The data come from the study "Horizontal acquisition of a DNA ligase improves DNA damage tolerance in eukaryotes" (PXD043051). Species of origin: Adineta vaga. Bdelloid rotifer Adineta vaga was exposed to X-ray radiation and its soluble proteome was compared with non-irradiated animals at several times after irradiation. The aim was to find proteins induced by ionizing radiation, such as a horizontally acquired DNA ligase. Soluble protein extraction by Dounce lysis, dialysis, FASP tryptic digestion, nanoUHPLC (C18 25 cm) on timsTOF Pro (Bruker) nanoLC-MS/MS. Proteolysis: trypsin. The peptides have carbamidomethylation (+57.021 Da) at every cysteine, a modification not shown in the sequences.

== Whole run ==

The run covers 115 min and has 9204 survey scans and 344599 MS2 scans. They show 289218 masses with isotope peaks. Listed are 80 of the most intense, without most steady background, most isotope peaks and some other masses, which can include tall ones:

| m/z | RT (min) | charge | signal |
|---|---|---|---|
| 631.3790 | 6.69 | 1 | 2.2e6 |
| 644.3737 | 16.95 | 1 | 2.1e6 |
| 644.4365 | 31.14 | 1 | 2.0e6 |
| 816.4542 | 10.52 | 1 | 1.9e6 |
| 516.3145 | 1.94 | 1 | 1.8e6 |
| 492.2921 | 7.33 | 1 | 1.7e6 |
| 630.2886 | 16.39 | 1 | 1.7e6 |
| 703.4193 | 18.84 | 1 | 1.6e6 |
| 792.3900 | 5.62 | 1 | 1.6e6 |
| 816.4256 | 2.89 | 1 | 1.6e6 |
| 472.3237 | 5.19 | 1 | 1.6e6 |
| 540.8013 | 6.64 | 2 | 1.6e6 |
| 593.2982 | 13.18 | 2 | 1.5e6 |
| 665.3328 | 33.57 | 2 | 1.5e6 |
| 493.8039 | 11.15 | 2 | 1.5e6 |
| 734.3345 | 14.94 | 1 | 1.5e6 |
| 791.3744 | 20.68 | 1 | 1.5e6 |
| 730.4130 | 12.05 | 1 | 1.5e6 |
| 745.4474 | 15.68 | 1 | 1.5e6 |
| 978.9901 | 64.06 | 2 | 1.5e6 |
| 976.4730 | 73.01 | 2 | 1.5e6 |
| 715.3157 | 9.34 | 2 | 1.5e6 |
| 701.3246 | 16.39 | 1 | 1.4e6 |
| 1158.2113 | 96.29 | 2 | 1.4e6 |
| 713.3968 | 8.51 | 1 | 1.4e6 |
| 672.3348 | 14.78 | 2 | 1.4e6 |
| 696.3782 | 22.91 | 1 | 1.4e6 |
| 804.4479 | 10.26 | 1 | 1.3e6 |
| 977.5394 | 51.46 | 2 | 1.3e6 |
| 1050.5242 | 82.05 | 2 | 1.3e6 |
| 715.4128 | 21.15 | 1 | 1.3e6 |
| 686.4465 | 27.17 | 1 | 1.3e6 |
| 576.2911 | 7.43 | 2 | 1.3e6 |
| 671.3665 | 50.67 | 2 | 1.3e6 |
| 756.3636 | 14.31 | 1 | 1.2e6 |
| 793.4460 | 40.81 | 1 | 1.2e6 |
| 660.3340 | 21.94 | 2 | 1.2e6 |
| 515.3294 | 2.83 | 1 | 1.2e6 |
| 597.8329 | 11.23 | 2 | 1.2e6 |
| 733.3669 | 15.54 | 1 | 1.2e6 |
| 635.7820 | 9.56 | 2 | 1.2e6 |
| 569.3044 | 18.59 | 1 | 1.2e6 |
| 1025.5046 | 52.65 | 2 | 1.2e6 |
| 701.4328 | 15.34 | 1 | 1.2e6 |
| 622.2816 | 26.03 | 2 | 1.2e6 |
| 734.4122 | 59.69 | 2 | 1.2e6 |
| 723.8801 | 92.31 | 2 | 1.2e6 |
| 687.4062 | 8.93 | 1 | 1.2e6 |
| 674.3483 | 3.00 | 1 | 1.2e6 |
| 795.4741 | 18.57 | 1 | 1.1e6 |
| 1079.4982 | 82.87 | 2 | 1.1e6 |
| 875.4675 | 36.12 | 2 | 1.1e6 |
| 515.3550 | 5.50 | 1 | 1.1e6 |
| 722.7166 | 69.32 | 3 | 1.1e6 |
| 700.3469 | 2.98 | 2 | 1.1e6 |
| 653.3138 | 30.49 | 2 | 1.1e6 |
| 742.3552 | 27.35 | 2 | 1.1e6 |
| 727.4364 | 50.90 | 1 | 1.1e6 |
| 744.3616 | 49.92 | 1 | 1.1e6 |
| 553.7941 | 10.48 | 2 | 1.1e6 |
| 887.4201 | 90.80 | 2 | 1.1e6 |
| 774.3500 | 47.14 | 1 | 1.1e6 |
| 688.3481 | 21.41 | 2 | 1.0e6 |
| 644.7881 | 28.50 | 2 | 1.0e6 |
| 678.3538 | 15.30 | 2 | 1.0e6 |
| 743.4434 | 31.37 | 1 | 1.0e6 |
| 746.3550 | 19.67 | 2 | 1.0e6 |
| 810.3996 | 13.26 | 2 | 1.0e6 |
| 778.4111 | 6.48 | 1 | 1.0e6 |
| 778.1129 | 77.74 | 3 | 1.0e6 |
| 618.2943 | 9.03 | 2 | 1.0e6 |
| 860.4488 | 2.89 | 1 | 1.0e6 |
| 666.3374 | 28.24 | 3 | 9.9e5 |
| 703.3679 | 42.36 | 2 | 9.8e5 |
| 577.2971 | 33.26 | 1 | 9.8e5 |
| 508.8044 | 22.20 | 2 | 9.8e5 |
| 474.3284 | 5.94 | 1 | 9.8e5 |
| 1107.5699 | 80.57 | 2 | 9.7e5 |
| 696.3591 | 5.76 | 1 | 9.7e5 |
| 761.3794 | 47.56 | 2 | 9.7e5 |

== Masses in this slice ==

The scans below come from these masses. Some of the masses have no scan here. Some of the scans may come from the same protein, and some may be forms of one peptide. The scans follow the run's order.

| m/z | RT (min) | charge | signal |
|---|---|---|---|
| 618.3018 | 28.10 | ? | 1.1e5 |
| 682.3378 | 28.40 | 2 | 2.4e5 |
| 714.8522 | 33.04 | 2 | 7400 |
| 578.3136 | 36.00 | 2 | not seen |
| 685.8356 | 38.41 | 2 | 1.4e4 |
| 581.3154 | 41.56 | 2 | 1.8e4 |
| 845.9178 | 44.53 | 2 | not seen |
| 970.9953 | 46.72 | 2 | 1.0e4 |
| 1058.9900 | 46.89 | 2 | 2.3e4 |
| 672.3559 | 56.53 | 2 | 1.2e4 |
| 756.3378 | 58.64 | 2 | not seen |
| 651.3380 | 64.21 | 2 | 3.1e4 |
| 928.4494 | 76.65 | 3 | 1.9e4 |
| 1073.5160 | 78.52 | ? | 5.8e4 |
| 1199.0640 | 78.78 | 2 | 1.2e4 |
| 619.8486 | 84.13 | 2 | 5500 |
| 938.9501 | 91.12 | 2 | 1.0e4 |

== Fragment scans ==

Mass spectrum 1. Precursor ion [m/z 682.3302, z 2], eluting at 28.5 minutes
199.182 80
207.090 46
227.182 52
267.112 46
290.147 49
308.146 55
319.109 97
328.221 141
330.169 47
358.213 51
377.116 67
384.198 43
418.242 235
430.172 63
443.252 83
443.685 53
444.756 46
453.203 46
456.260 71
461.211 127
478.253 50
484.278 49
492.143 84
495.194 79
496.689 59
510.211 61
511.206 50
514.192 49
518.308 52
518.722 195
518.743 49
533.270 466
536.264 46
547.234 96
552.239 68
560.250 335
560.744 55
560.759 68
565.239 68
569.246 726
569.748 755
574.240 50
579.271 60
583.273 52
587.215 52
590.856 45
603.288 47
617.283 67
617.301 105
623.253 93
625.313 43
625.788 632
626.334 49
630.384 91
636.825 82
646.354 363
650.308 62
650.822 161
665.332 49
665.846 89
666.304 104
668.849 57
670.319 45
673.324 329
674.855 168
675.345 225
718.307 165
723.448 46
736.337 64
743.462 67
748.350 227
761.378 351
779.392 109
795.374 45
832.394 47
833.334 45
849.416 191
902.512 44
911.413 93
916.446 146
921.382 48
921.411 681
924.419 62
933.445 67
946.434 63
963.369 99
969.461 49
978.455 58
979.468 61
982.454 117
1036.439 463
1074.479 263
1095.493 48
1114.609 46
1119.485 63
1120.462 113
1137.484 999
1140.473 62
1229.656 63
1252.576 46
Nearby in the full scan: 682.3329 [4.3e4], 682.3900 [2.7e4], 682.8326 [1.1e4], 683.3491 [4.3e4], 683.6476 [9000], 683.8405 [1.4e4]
Leading candidate: LLTDCDIDKDR - 0.99
From: a variant or close relative of Rap-GAP domain-containing protein (JYZ213_LOCUS21671, A0A814PGQ2, Adineta steineri)
Interpreted peaks: a2+ 199.182, y2+ 290.147, b3+ 328.221, internal LTD 330.169, internal TDC 377.116, y3+ 418.242, b4+ 443.252, y7++ 461.211, internal TDCD 492.143, y8-NH3++ 510.211, y8++ 518.722, y4+ 533.270, y9-H2O++ 560.250, y9++ 569.246, y9++ isotope 569.748, b5+ 603.288, y10-NH3++ 617.283, y10++ 625.788, y5+ 646.354, prec-H2O++ 673.324, b6+ 718.307, y6+ 761.378, y7+ 921.411, b8+ 946.434, y8+ 1036.439, y9-H2O+ 1119.485, y9-NH3+ 1120.462, y9+ 1137.484

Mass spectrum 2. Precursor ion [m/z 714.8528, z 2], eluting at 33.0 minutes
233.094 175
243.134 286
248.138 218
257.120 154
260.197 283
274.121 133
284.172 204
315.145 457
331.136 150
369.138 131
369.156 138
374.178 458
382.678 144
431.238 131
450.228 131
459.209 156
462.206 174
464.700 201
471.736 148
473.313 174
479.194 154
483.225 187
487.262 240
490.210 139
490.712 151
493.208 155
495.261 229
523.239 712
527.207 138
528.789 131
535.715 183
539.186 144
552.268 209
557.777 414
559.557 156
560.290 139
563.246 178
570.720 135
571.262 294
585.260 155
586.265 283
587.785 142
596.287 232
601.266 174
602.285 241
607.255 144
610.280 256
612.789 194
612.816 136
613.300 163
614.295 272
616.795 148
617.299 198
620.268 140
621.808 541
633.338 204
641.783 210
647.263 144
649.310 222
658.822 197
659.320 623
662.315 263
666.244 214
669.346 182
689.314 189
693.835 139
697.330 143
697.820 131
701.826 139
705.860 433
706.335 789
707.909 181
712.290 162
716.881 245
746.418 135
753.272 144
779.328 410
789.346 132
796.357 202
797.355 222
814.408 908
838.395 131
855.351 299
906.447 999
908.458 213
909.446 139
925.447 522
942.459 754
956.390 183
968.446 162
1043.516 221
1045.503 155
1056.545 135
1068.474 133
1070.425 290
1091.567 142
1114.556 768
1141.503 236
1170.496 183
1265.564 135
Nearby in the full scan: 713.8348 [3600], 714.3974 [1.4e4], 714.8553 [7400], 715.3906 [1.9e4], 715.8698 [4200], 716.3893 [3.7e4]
Leading candidate: WQAHCICNVIK - 0.99
From: Rap-GAP domain-containing protein (JYZ213_LOCUS21671, A0A814PGQ2, Adineta steineri)
Interpreted peaks: y2+ 260.197, b2+ 315.145, b3-NH3+ 369.156, y4+ 473.313, b4+ 523.239, b8-NH3++ 527.207, b8++ 535.715, y9++ 557.777, b9++ 585.260, y10-NH3++ 613.300, y10++ 621.808, y5+ 633.338, b10++ 641.783, b5-NH3+ 666.244, prec-NH3++ 706.335, y6+ 746.418, b6-NH3+ 779.328, b6+ 796.357, y7+ 906.447, b7+ 956.390, y8+ 1043.516, b8+ 1070.425, y9+ 1114.556, b10-NH3+ 1265.564

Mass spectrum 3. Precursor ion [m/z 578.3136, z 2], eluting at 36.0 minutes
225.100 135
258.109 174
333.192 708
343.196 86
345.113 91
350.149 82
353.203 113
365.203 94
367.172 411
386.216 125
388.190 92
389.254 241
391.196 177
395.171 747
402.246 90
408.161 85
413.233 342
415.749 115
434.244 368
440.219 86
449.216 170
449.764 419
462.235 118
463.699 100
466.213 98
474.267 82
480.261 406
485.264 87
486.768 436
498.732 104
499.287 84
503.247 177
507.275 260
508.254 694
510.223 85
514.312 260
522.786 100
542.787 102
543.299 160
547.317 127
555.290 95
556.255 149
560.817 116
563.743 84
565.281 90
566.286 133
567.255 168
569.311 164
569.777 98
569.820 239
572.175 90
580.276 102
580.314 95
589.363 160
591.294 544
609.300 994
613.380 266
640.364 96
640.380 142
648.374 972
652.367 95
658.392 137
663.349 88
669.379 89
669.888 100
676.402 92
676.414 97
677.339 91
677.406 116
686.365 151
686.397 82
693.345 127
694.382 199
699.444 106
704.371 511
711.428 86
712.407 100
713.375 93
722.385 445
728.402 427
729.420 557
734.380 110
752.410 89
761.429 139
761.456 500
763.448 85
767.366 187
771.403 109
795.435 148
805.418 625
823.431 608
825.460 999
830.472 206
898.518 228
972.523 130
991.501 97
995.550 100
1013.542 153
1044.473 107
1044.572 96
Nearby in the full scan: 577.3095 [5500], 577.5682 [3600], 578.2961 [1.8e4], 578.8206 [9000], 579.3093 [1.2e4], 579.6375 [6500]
Leading candidate: AADHLTITWK - 0.99
From: a variant or close relative of Rap-GAP domain-containing protein (JYZ213_LOCUS21671, A0A814PGQ2, Adineta steineri)
Interpreted peaks: b3+ 258.109, y2+ 333.192, a4+ 367.172, b4+ 395.171, y3+ 434.244, y7++ 449.764, a5+ 480.261, y8++ 507.275, b5+ 508.254, y9++ 542.787, y4+ 547.317, prec-H2O++ 569.311, b6-H2O+ 591.294, b6+ 609.300, y5+ 648.374, b7-H2O+ 704.371, b7+ 722.385, y6+ 761.456, a8+ 795.435, b8-H2O+ 805.418, b8+ 823.431, y7+ 898.518, b9-H2O+ 991.501, y8+ 1013.542

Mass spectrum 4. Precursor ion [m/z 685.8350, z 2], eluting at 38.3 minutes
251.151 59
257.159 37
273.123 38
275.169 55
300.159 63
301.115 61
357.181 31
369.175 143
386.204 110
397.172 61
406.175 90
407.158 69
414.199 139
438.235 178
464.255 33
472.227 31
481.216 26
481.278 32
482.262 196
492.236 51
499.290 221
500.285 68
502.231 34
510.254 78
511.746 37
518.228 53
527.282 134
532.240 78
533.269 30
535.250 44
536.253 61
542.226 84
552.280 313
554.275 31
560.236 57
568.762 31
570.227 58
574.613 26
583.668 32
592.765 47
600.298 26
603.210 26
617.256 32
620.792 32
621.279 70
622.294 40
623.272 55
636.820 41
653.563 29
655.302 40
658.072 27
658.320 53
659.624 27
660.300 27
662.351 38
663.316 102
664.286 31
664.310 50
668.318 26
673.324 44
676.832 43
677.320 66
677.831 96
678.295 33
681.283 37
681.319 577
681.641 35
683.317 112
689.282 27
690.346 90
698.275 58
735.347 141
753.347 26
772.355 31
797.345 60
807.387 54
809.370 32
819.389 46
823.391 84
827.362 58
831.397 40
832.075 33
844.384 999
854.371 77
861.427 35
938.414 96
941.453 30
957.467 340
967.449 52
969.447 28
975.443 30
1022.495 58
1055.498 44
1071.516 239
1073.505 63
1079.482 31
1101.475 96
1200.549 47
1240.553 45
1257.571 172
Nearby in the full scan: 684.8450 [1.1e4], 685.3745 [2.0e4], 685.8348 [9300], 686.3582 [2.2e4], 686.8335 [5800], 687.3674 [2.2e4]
Leading candidate: LGENLYENYQK - 0.99
From: Rap-GAP domain-containing protein (JYZ213_LOCUS21671, A0A814PGQ2, Adineta steineri)
Interpreted peaks: y2-H2O+ 257.159, y2+ 275.169, b3+ 300.159, internal GEN 301.115, a4+ 386.204, b4-NH3+ 397.172, internal NYQ 406.175, internal YEN 407.158, b4+ 414.199, y3+ 438.235, a5+ 499.290, b5-NH3+ 510.254, b5+ 527.282, y4-NH3+ 535.250, y8++ 536.253, y4+ 552.280, a6+ 662.351, y5-H2O+ 663.316, y5-NH3+ 664.286, b6-NH3+ 673.324, prec-H2O++ 676.832, prec-NH3++ 677.320, y5+ 681.319, b6+ 690.346, b7+ 819.389, y6-NH3+ 827.362, y6+ 844.384, y7+ 957.467, y8+ 1071.516, b9-NH3+ 1079.482, y9+ 1200.549, y10-NH3+ 1240.553, y10+ 1257.571

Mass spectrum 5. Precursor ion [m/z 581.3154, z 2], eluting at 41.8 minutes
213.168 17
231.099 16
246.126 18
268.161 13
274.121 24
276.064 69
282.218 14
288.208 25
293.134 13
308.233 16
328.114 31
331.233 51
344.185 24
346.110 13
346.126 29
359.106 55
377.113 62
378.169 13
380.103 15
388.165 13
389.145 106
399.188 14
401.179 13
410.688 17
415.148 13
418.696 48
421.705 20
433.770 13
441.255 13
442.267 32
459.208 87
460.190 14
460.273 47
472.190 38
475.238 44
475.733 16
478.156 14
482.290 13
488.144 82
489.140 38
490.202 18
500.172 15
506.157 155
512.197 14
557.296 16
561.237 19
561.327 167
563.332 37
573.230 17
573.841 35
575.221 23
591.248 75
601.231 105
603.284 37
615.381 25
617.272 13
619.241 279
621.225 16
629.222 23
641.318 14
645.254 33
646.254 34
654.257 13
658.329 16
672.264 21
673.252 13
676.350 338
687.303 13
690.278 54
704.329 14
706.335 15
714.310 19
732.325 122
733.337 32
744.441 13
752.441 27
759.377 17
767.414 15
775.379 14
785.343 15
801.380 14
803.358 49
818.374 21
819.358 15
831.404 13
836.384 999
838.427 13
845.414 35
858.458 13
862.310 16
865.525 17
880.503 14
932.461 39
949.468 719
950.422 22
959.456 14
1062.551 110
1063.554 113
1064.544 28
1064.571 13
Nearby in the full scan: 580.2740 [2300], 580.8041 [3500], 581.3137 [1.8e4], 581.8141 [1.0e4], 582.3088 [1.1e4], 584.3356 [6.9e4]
Leading candidate: VLLCDTELAK - 0.99
From: a variant or close relative of Rap-GAP domain-containing protein (JYZ213_LOCUS21671, A0A814PGQ2, Adineta steineri)
Interpreted peaks: internal TE 231.099, internal LC-CO 246.126, internal LC 274.121, internal CD 276.064, b3-H2O+ 308.233, internal DTE-H2O 328.114, y3+ 331.233, internal TEL 344.185, internal DTE 346.126, internal CDT-H2O 359.106, internal CDT 377.113, y7++ 418.696, y4-H2O+ 442.267, internal DTEL 459.208, y4+ 460.273, y8++ 475.238, internal CDTE 506.157, y5+ 561.327, y6+ 676.350, y7-H2O+ 818.374, y7-NH3+ 819.358, b7+ 831.404, y7+ 836.384, y8+ 949.468, y9+ 1062.551, y9+ isotope 1063.554

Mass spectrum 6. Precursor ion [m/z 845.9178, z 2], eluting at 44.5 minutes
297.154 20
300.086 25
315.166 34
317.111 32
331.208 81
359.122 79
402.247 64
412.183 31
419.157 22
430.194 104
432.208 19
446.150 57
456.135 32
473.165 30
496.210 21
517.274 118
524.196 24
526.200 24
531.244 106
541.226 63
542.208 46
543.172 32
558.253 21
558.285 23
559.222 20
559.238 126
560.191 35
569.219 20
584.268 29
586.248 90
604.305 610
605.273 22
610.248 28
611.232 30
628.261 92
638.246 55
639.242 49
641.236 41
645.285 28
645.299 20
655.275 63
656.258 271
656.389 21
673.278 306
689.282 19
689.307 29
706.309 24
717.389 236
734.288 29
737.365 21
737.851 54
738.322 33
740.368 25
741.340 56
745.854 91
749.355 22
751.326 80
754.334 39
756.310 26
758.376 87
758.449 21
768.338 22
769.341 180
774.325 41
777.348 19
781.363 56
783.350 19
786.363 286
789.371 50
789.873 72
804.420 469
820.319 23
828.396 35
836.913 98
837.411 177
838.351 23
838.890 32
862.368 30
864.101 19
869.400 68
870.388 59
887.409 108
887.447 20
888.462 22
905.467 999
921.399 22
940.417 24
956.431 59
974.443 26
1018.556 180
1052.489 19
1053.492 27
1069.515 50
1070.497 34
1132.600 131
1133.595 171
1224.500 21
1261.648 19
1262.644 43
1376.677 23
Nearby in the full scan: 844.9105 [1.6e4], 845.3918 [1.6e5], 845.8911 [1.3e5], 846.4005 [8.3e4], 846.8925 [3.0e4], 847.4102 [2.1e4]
Leading candidate: not identified

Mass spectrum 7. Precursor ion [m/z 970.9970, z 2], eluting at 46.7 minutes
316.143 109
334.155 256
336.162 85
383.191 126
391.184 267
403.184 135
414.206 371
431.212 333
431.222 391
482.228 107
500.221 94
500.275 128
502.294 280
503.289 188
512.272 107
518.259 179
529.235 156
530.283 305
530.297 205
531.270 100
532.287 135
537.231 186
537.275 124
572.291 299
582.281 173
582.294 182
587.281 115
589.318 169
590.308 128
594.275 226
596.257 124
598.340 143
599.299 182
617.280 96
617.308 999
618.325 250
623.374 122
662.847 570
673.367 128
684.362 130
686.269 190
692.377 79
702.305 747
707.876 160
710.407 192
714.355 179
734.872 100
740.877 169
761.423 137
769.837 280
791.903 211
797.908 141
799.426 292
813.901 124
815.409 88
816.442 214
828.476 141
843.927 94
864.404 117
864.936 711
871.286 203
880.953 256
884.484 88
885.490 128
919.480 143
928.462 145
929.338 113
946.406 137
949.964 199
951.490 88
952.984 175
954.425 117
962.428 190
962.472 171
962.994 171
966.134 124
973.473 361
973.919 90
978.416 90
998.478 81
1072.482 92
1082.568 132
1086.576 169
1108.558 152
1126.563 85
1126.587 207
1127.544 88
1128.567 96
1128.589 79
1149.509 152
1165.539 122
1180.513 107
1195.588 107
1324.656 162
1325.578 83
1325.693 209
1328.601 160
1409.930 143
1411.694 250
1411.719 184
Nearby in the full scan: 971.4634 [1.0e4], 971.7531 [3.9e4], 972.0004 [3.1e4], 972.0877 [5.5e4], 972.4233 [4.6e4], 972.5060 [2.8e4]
Leading candidate: TLTDVSPTPTLISSHDEK - 0.99
From: Rap-GAP domain-containing protein (JYZ213_LOCUS21671, A0A814PGQ2, Adineta steineri)
Interpreted peaks: internal SPTP 383.191, y3+ 391.184, b4+ 431.212, b5-H2O+ 512.272, b5+ 530.283, a6+ 589.318, b6-H2O+ 599.299, b6+ 617.308, internal PTPTLI 623.374, y12++ 662.847, y6+ 702.305, b7+ 714.355, b8+ 815.409, y8+ 928.462, prec-NH3++ 962.472, y10-H2O+ 1108.558, y10+ 1126.563, b11+ 1126.587, y12+ 1324.656, y13+ 1411.694

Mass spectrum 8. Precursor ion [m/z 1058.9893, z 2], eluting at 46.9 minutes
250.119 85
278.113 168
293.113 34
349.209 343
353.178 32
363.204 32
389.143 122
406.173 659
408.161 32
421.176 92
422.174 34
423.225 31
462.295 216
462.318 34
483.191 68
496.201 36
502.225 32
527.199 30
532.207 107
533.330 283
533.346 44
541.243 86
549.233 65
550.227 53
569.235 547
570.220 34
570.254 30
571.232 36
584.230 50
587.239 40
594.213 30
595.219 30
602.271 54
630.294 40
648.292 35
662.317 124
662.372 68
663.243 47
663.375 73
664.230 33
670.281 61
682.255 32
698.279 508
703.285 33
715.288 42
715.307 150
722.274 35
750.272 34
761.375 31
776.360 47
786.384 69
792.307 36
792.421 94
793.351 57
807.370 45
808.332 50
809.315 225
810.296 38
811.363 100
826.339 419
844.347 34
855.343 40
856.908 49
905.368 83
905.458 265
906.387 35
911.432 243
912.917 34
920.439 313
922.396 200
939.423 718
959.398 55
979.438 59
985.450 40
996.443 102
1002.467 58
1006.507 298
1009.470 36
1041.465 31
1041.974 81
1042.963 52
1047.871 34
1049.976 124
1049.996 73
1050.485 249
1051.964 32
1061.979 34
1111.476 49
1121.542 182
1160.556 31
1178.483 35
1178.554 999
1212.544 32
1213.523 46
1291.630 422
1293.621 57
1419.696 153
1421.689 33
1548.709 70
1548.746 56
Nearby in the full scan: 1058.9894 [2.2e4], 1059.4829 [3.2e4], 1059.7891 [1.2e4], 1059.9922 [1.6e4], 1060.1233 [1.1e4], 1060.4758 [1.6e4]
Leading candidate: NYQYEQLGDTNEEALTTK - 0.99
From: a variant or close relative of Rap-GAP domain-containing protein (JYZ213_LOCUS21671, A0A814PGQ2, Adineta steineri)
Interpreted peaks: a2+ 250.119, b2+ 278.113, internal YE 293.113, y3+ 349.209, b3-NH3+ 389.143, b3+ 406.173, y4+ 462.295, y5+ 533.330, a4+ 541.243, internal QYEQ 549.233, b4+ 569.235, y6+ 662.372, a5+ 670.281, b5+ 698.279, b6-H2O+ 808.332, b6-NH3+ 809.315, b6+ 826.339, y8+ 905.458, y16-H2O++ 911.432, y16++ 920.439, b7-NH3+ 922.396, b7+ 939.423, b8+ 996.443, y9+ 1006.507, prec-H2O++ 1049.976, prec-NH3++ 1050.485, b9+ 1111.476, y10+ 1121.542, y11-H2O+ 1160.556, y11+ 1178.554, y12+ 1291.630, y13+ 1419.696, y14+ 1548.746

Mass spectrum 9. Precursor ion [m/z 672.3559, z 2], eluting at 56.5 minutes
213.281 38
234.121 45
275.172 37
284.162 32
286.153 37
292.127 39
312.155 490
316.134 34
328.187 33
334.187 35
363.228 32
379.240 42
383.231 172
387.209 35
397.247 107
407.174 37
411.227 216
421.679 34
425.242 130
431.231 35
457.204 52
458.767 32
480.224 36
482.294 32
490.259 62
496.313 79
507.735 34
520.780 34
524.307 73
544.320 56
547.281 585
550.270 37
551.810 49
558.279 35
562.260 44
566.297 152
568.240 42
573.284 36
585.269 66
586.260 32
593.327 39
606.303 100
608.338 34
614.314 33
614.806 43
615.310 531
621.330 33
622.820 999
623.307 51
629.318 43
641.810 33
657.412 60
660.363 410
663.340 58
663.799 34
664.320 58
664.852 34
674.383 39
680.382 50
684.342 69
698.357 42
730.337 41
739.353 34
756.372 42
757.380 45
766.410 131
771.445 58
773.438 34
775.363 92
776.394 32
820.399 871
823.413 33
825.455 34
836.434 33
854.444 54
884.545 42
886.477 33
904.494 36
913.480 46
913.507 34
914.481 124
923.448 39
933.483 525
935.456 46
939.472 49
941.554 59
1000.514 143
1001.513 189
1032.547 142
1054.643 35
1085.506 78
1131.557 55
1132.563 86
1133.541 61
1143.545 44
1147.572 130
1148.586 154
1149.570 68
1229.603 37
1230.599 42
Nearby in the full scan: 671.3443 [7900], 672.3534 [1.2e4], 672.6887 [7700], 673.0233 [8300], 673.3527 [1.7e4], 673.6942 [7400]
Leading candidate: VPDVICIGVESR - 0.99
From: Rap-GAP domain-containing protein (JYZ213_LOCUS21671, A0A814PGQ2, Adineta steineri)
Interpreted peaks: a3+ 284.162, b3+ 312.155, internal DVI 328.187, a4+ 383.231, internal ICI 387.209, b4+ 411.227, internal PDVI 425.242, y4+ 490.259, a5+ 496.313, b5+ 524.307, y5+ 547.281, internal PDVIC 585.269, y11-NH3++ 614.314, y11++ 622.820, y6+ 660.363, prec-H2O++ 663.340, b6+ 684.342, internal PDVICI 698.357, y7+ 820.399, b8-H2O+ 836.434, b8+ 854.444, y8+ 933.483, y9+ 1032.547, y10+ 1147.572

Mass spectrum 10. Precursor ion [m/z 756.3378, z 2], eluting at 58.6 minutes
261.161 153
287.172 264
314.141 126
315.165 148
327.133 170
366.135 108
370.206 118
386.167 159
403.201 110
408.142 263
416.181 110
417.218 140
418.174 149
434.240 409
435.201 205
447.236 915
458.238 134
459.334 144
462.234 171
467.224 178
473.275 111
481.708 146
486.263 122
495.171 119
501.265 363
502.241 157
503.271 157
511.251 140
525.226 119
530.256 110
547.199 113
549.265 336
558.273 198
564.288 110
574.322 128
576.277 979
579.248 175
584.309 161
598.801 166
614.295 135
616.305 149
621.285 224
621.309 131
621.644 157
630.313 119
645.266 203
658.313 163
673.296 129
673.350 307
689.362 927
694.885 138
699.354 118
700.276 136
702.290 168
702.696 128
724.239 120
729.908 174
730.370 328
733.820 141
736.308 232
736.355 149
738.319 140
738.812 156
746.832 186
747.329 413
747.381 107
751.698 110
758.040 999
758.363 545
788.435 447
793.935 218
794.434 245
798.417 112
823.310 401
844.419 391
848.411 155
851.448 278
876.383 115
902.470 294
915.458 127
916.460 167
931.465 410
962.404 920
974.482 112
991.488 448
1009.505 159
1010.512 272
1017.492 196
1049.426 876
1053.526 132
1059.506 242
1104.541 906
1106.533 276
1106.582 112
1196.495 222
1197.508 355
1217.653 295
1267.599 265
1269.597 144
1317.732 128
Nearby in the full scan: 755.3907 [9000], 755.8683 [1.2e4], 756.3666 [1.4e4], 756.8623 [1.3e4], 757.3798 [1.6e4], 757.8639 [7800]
Leading candidate: DEYSDNVLEWNK - 0.99
From: Rap-GAP domain-containing protein (JYZ213_LOCUS21671, A0A814PGQ2, Adineta steineri)
Interpreted peaks: b3+ 408.142, y3+ 447.236, b4+ 495.171, y4-H2O+ 558.273, y4+ 576.277, y5+ 689.362, b6+ 724.239, prec-H2O++ 747.329, y6+ 788.435, b7+ 823.310, y7+ 902.470, y8+ 1017.492, y9+ 1104.541, y10+ 1267.599
Probably co-isolated: SGGLFSPEDWQCK [z=2] - b4+ 315.165, y3+ 435.201, b5+ 462.234, b6+ 549.265, y4+ 621.285, y5+ 736.308, y7+ 962.404

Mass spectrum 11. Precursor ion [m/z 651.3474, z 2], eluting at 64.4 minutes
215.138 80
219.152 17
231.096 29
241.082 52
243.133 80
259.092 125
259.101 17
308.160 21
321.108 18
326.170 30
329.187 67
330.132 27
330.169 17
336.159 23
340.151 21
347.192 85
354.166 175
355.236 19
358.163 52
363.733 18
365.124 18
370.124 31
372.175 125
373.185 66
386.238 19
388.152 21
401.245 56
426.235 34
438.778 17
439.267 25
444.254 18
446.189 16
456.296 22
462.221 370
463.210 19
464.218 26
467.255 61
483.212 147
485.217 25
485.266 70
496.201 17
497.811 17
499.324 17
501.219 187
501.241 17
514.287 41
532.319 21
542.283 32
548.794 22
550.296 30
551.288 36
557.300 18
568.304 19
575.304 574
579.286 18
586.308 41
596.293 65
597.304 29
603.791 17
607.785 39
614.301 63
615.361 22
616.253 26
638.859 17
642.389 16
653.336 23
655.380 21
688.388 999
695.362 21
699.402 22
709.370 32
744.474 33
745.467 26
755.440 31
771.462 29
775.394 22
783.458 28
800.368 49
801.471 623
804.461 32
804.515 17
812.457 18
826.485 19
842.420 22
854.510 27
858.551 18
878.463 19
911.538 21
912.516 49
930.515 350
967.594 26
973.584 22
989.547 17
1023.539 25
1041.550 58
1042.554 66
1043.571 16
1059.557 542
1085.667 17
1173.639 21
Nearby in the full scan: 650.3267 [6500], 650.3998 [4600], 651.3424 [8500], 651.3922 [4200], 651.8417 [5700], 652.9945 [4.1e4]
Leading candidate: ELEEILLDEAK - 0.99
From: Rap-GAP domain-containing protein (JYZ213_LOCUS21671, A0A814PGQ2, Adineta steineri)
Interpreted peaks: a2+ 215.138, internal EE-CO 231.096, internal EE-H2O 241.082, b2+ 243.133, internal EE 259.092, y3-NH3+ 330.169, internal LDE-H2O 340.151, y3+ 347.192, b3-H2O+ 354.166, internal LDE 358.163, b3+ 372.175, y4+ 462.221, b4-H2O+ 483.212, b4+ 501.219, y5+ 575.304, a5+ 586.308, b5-H2O+ 596.293, b5+ 614.301, y6+ 688.388, b6-H2O+ 709.370, y7-H2O+ 783.458, y7+ 801.471, y8+ 930.515, y9-H2O+ 1041.550, y9-H2O+ isotope 1042.554, y9+ 1059.557

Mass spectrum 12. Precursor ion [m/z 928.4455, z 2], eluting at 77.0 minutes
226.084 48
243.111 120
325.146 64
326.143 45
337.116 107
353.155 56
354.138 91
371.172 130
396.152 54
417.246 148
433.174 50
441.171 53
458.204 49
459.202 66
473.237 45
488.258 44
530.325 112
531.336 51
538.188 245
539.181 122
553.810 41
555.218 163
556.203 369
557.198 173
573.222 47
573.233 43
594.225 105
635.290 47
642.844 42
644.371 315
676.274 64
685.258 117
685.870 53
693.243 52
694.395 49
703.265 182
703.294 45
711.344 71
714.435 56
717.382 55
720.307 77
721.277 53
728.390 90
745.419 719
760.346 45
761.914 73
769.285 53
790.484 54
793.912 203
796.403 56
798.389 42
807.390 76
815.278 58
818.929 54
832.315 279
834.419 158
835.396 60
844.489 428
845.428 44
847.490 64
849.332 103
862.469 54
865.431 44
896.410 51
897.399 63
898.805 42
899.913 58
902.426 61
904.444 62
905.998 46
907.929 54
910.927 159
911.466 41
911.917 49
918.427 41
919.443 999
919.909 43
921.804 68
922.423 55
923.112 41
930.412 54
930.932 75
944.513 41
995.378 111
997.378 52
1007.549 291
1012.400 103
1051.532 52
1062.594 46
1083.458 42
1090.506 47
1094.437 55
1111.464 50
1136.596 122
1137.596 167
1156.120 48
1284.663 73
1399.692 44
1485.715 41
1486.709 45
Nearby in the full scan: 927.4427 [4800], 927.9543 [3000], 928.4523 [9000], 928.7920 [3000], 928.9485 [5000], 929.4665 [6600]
Leading candidate: QNQSDFEYVTNLLER - 0.99
From: a variant or close relative of Rap-GAP domain-containing protein (JYZ213_LOCUS21671, A0A814PGQ2, Adineta steineri)
Interpreted peaks: b2-NH3+ 226.084, b2+ 243.111, b3-H2O+ 353.155, b3-NH3+ 354.138, b3+ 371.172, y3+ 417.246, b4-NH3+ 441.171, b4+ 458.204, y4+ 530.325, b5-H2O+ 555.218, b5-NH3+ 556.203, b5+ 573.222, y5+ 644.371, b6-NH3+ 703.265, b6+ 720.307, y6-NH3+ 728.390, y6+ 745.419, y13-H2O++ 798.389, y13++ 807.390, b7-NH3+ 832.315, y7+ 844.489, b7+ 849.332, prec-H2O++ 919.443, b8-NH3+ 995.378, y8+ 1007.549, b8+ 1012.400, b9-NH3+ 1094.437, b9+ 1111.464, y9+ 1136.596, y9+ isotope 1137.596, y12+ 1485.715, y12+ isotope 1486.709

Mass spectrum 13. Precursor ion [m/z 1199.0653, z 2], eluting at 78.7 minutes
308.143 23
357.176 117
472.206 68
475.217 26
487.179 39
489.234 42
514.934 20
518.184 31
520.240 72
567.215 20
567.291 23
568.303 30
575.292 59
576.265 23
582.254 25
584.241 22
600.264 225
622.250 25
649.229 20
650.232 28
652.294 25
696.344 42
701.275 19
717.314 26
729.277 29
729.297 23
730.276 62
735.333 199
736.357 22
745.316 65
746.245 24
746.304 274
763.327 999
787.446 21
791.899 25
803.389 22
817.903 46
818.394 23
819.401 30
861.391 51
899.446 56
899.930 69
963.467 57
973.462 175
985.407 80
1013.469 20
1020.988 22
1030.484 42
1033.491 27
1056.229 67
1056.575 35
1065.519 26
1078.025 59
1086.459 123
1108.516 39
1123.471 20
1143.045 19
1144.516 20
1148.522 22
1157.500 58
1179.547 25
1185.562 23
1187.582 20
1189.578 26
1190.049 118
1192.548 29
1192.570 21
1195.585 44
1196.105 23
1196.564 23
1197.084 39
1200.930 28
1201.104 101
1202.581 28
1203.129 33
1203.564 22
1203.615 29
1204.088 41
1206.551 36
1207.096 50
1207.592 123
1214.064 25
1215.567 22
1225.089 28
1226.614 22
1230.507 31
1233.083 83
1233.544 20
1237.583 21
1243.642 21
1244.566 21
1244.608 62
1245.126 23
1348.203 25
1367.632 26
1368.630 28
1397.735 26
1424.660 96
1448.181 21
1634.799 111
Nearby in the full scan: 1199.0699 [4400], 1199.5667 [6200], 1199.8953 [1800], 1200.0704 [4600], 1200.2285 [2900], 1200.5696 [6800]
Leading candidate: NEIDQYPIGPLATCEEFICK - 0.50 / NEIDQYPIGPIATCEEFICK - 0.50
From: Rap-GAP domain-containing protein (JYZ213_LOCUS21671, A0A814PGQ2, Adineta steineri)
Interpreted peaks under the best match: b3+ 357.176, b4+ 472.206, internal IDQY 520.240, y4+ 567.291, b5-H2O+ 582.254, b5+ 600.264, y5+ 696.344, a6+ 735.333, b6-H2O+ 745.316, b6-NH3+ 746.304, b6+ 763.327, y14++ 817.903, y15++ 899.446, y16++ 963.467, b8+ 973.462, y7+ 985.407, b9-NH3+ 1013.469, y17++ 1020.988, b9+ 1030.484, y8+ 1086.459, y9+ 1157.500, prec-H2O++ 1190.049, y11+ 1367.632, y11+ isotope 1368.630, y12+ 1424.660, y14+ 1634.799

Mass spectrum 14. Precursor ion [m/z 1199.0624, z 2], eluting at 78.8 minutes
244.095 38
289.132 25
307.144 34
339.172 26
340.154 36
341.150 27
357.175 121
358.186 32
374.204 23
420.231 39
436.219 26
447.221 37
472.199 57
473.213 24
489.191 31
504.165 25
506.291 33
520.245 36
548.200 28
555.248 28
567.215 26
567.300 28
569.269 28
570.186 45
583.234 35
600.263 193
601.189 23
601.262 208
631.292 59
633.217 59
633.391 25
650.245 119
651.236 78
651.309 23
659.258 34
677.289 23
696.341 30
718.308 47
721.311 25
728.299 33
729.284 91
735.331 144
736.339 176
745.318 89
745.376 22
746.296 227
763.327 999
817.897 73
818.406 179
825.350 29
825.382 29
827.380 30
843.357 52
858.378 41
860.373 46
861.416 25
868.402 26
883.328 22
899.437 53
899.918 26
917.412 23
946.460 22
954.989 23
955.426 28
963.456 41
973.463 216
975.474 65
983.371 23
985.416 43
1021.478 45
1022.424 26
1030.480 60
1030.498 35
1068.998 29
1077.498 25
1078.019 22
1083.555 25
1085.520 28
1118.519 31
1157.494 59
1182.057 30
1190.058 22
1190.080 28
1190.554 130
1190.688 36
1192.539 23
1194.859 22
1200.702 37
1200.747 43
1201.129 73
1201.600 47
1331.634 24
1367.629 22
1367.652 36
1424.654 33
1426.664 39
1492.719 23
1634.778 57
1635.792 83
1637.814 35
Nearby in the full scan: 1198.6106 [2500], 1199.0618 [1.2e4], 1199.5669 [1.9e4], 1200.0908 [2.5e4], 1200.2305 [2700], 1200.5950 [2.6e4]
Leading candidate: NEIDQYPIGPLATCEEFICK - 0.50 / NEIDQYPIGPIATCEEFICK - 0.50
From: Rap-GAP domain-containing protein (JYZ213_LOCUS21671, A0A814PGQ2, Adineta steineri)
Interpreted peaks under the best match: b2+ 244.095, y2-H2O+ 289.132, y2+ 307.144, b3-H2O+ 339.172, b3-NH3+ 340.154, b3+ 357.175, internal YPI 374.204, y3+ 420.231, b4+ 472.199, y4+ 567.300, b5-NH3+ 583.234, b5+ 600.263, y5+ 696.341, a6+ 735.331, b6-H2O+ 745.318, b6-NH3+ 746.296, b6+ 763.327, y14++ 817.897, y6+ 825.382, b7-NH3+ 843.357, b7+ 860.373, y15++ 899.437, y16++ 963.456, b8+ 973.463, y7+ 985.416, b9+ 1030.480, y18-NH3++ 1068.998, y18++ 1077.498, y9+ 1157.494, prec-H2O++ 1190.058, prec-NH3++ 1190.554, y11+ 1367.629, y12+ 1424.654, y14+ 1634.778, y14+ isotope 1635.792

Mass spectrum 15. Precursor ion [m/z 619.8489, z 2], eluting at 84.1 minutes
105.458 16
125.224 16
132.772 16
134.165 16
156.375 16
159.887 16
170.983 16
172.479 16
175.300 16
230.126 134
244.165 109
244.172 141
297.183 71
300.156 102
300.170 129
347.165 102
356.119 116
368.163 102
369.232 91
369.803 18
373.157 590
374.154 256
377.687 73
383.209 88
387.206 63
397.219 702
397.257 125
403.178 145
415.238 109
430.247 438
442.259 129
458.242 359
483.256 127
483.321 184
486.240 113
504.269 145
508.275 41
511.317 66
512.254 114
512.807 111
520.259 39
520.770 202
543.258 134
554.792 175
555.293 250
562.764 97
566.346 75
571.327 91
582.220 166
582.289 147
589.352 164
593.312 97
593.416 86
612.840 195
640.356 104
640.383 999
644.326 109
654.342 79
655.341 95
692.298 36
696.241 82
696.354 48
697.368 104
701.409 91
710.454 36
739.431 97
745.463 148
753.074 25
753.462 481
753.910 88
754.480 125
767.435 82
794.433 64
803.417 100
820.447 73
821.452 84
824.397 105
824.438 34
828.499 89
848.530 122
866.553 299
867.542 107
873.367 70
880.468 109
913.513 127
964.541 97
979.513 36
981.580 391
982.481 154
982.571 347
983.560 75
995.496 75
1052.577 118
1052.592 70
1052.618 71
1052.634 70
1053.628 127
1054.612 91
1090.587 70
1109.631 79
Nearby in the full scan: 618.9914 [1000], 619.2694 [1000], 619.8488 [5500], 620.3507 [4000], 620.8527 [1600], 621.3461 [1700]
Leading candidate: WADIIPIWPK - 0.99
From: Rap-GAP domain-containing protein (JYZ213_LOCUS21671, A0A814PGQ2, Adineta steineri)
Interpreted peaks: a2+ 230.126, y2+ 244.165, internal ADI 300.156, b3+ 373.157, y3+ 430.247, a4+ 458.242, b4+ 486.240, y5+ 640.383, y6+ 753.462, y7+ 866.553, y8-NH3+ 964.541, y8+ 981.580, y9+ 1052.618

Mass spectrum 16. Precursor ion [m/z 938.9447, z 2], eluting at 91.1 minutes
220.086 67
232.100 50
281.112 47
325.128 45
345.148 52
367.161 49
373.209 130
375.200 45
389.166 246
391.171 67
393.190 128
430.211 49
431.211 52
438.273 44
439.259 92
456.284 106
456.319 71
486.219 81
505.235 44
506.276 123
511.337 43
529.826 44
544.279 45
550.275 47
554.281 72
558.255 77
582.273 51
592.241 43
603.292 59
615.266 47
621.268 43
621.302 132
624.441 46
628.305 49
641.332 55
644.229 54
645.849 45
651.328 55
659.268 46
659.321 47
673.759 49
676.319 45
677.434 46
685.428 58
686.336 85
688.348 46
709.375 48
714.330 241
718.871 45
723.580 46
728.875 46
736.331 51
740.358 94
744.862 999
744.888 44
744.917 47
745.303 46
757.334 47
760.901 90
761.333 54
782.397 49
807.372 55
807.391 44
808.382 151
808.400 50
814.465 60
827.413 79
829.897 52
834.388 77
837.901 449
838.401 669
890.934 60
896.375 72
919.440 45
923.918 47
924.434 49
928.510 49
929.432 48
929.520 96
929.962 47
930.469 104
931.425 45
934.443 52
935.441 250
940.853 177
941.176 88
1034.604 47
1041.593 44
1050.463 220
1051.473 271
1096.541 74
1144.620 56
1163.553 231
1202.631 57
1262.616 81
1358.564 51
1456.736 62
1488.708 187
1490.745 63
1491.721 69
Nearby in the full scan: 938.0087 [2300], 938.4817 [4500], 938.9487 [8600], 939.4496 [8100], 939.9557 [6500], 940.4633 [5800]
Leading candidate: AMWPEVIDQWDLSMR - 0.99
From: a variant or close relative of Rap-GAP domain-containing protein (JYZ213_LOCUS21671, A0A814PGQ2, Adineta steineri)
Interpreted peaks: b3+ 389.166, y3+ 393.190, b4+ 486.219, y4+ 506.276, internal PEVID 554.281, y9++ 582.273, y5-H2O+ 603.292, b5+ 615.266, y5+ 621.302, a6+ 686.336, b6+ 714.330, y12++ 744.862, y6+ 807.391, b7+ 827.413, y13++ 837.901, y13++ isotope 838.401, b8-H2O+ 924.434, y7+ 935.441, y8+ 1050.463, y8+ isotope 1051.473, y9+ 1163.553, y10+ 1262.616, y12+ 1488.708

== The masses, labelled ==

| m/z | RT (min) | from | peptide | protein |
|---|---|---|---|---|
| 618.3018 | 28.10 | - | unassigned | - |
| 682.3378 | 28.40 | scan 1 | LLTDCDIDKDR | a variant or close relative of Rap-GAP domain-containing protein (A0A814PGQ2) |
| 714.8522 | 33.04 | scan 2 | WQAHCICNVIK | Rap-GAP domain-containing protein (A0A814PGQ2) |
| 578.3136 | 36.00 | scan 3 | AADHLTITWK | a variant or close relative of Rap-GAP domain-containing protein (A0A814PGQ2) |
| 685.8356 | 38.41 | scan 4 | LGENLYENYQK | Rap-GAP domain-containing protein (A0A814PGQ2) |
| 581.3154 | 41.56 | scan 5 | VLLCDTELAK | a variant or close relative of Rap-GAP domain-containing protein (A0A814PGQ2) |
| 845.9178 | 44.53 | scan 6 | unassigned | - |
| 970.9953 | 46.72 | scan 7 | TLTDVSPTPTLISSHDEK | Rap-GAP domain-containing protein (A0A814PGQ2) |
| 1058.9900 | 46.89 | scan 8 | NYQYEQLGDTNEEALTTK | a variant or close relative of Rap-GAP domain-containing protein (A0A814PGQ2) |
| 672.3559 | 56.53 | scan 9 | VPDVICIGVESR | Rap-GAP domain-containing protein (A0A814PGQ2) |
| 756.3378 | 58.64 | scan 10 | DEYSDNVLEWNK | Rap-GAP domain-containing protein (A0A814PGQ2) |
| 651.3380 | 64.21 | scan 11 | ELEEILLDEAK | Rap-GAP domain-containing protein (A0A814PGQ2) |
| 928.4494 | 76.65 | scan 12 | QNQSDFEYVTNLLER | a variant or close relative of Rap-GAP domain-containing protein (A0A814PGQ2) |
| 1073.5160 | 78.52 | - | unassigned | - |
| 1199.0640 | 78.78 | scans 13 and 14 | NEIDQYPIGPLATCEEFICK (I or L uncertain) | Rap-GAP domain-containing protein (A0A814PGQ2) |
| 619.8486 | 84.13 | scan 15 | WADIIPIWPK | Rap-GAP domain-containing protein (A0A814PGQ2) |
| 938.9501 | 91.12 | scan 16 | AMWPEVIDQWDLSMR | a variant or close relative of Rap-GAP domain-containing protein (A0A814PGQ2) |

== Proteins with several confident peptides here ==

- Scans 1, 2, 3, 4, 5, 7, 8, 9, 10, 11, 12, 13, 14, 15 and 16: 14 peptides of Rap-GAP domain-containing protein (JYZ213_LOCUS21671, A0A814PGQ2, Adineta steineri) or of its close relatives.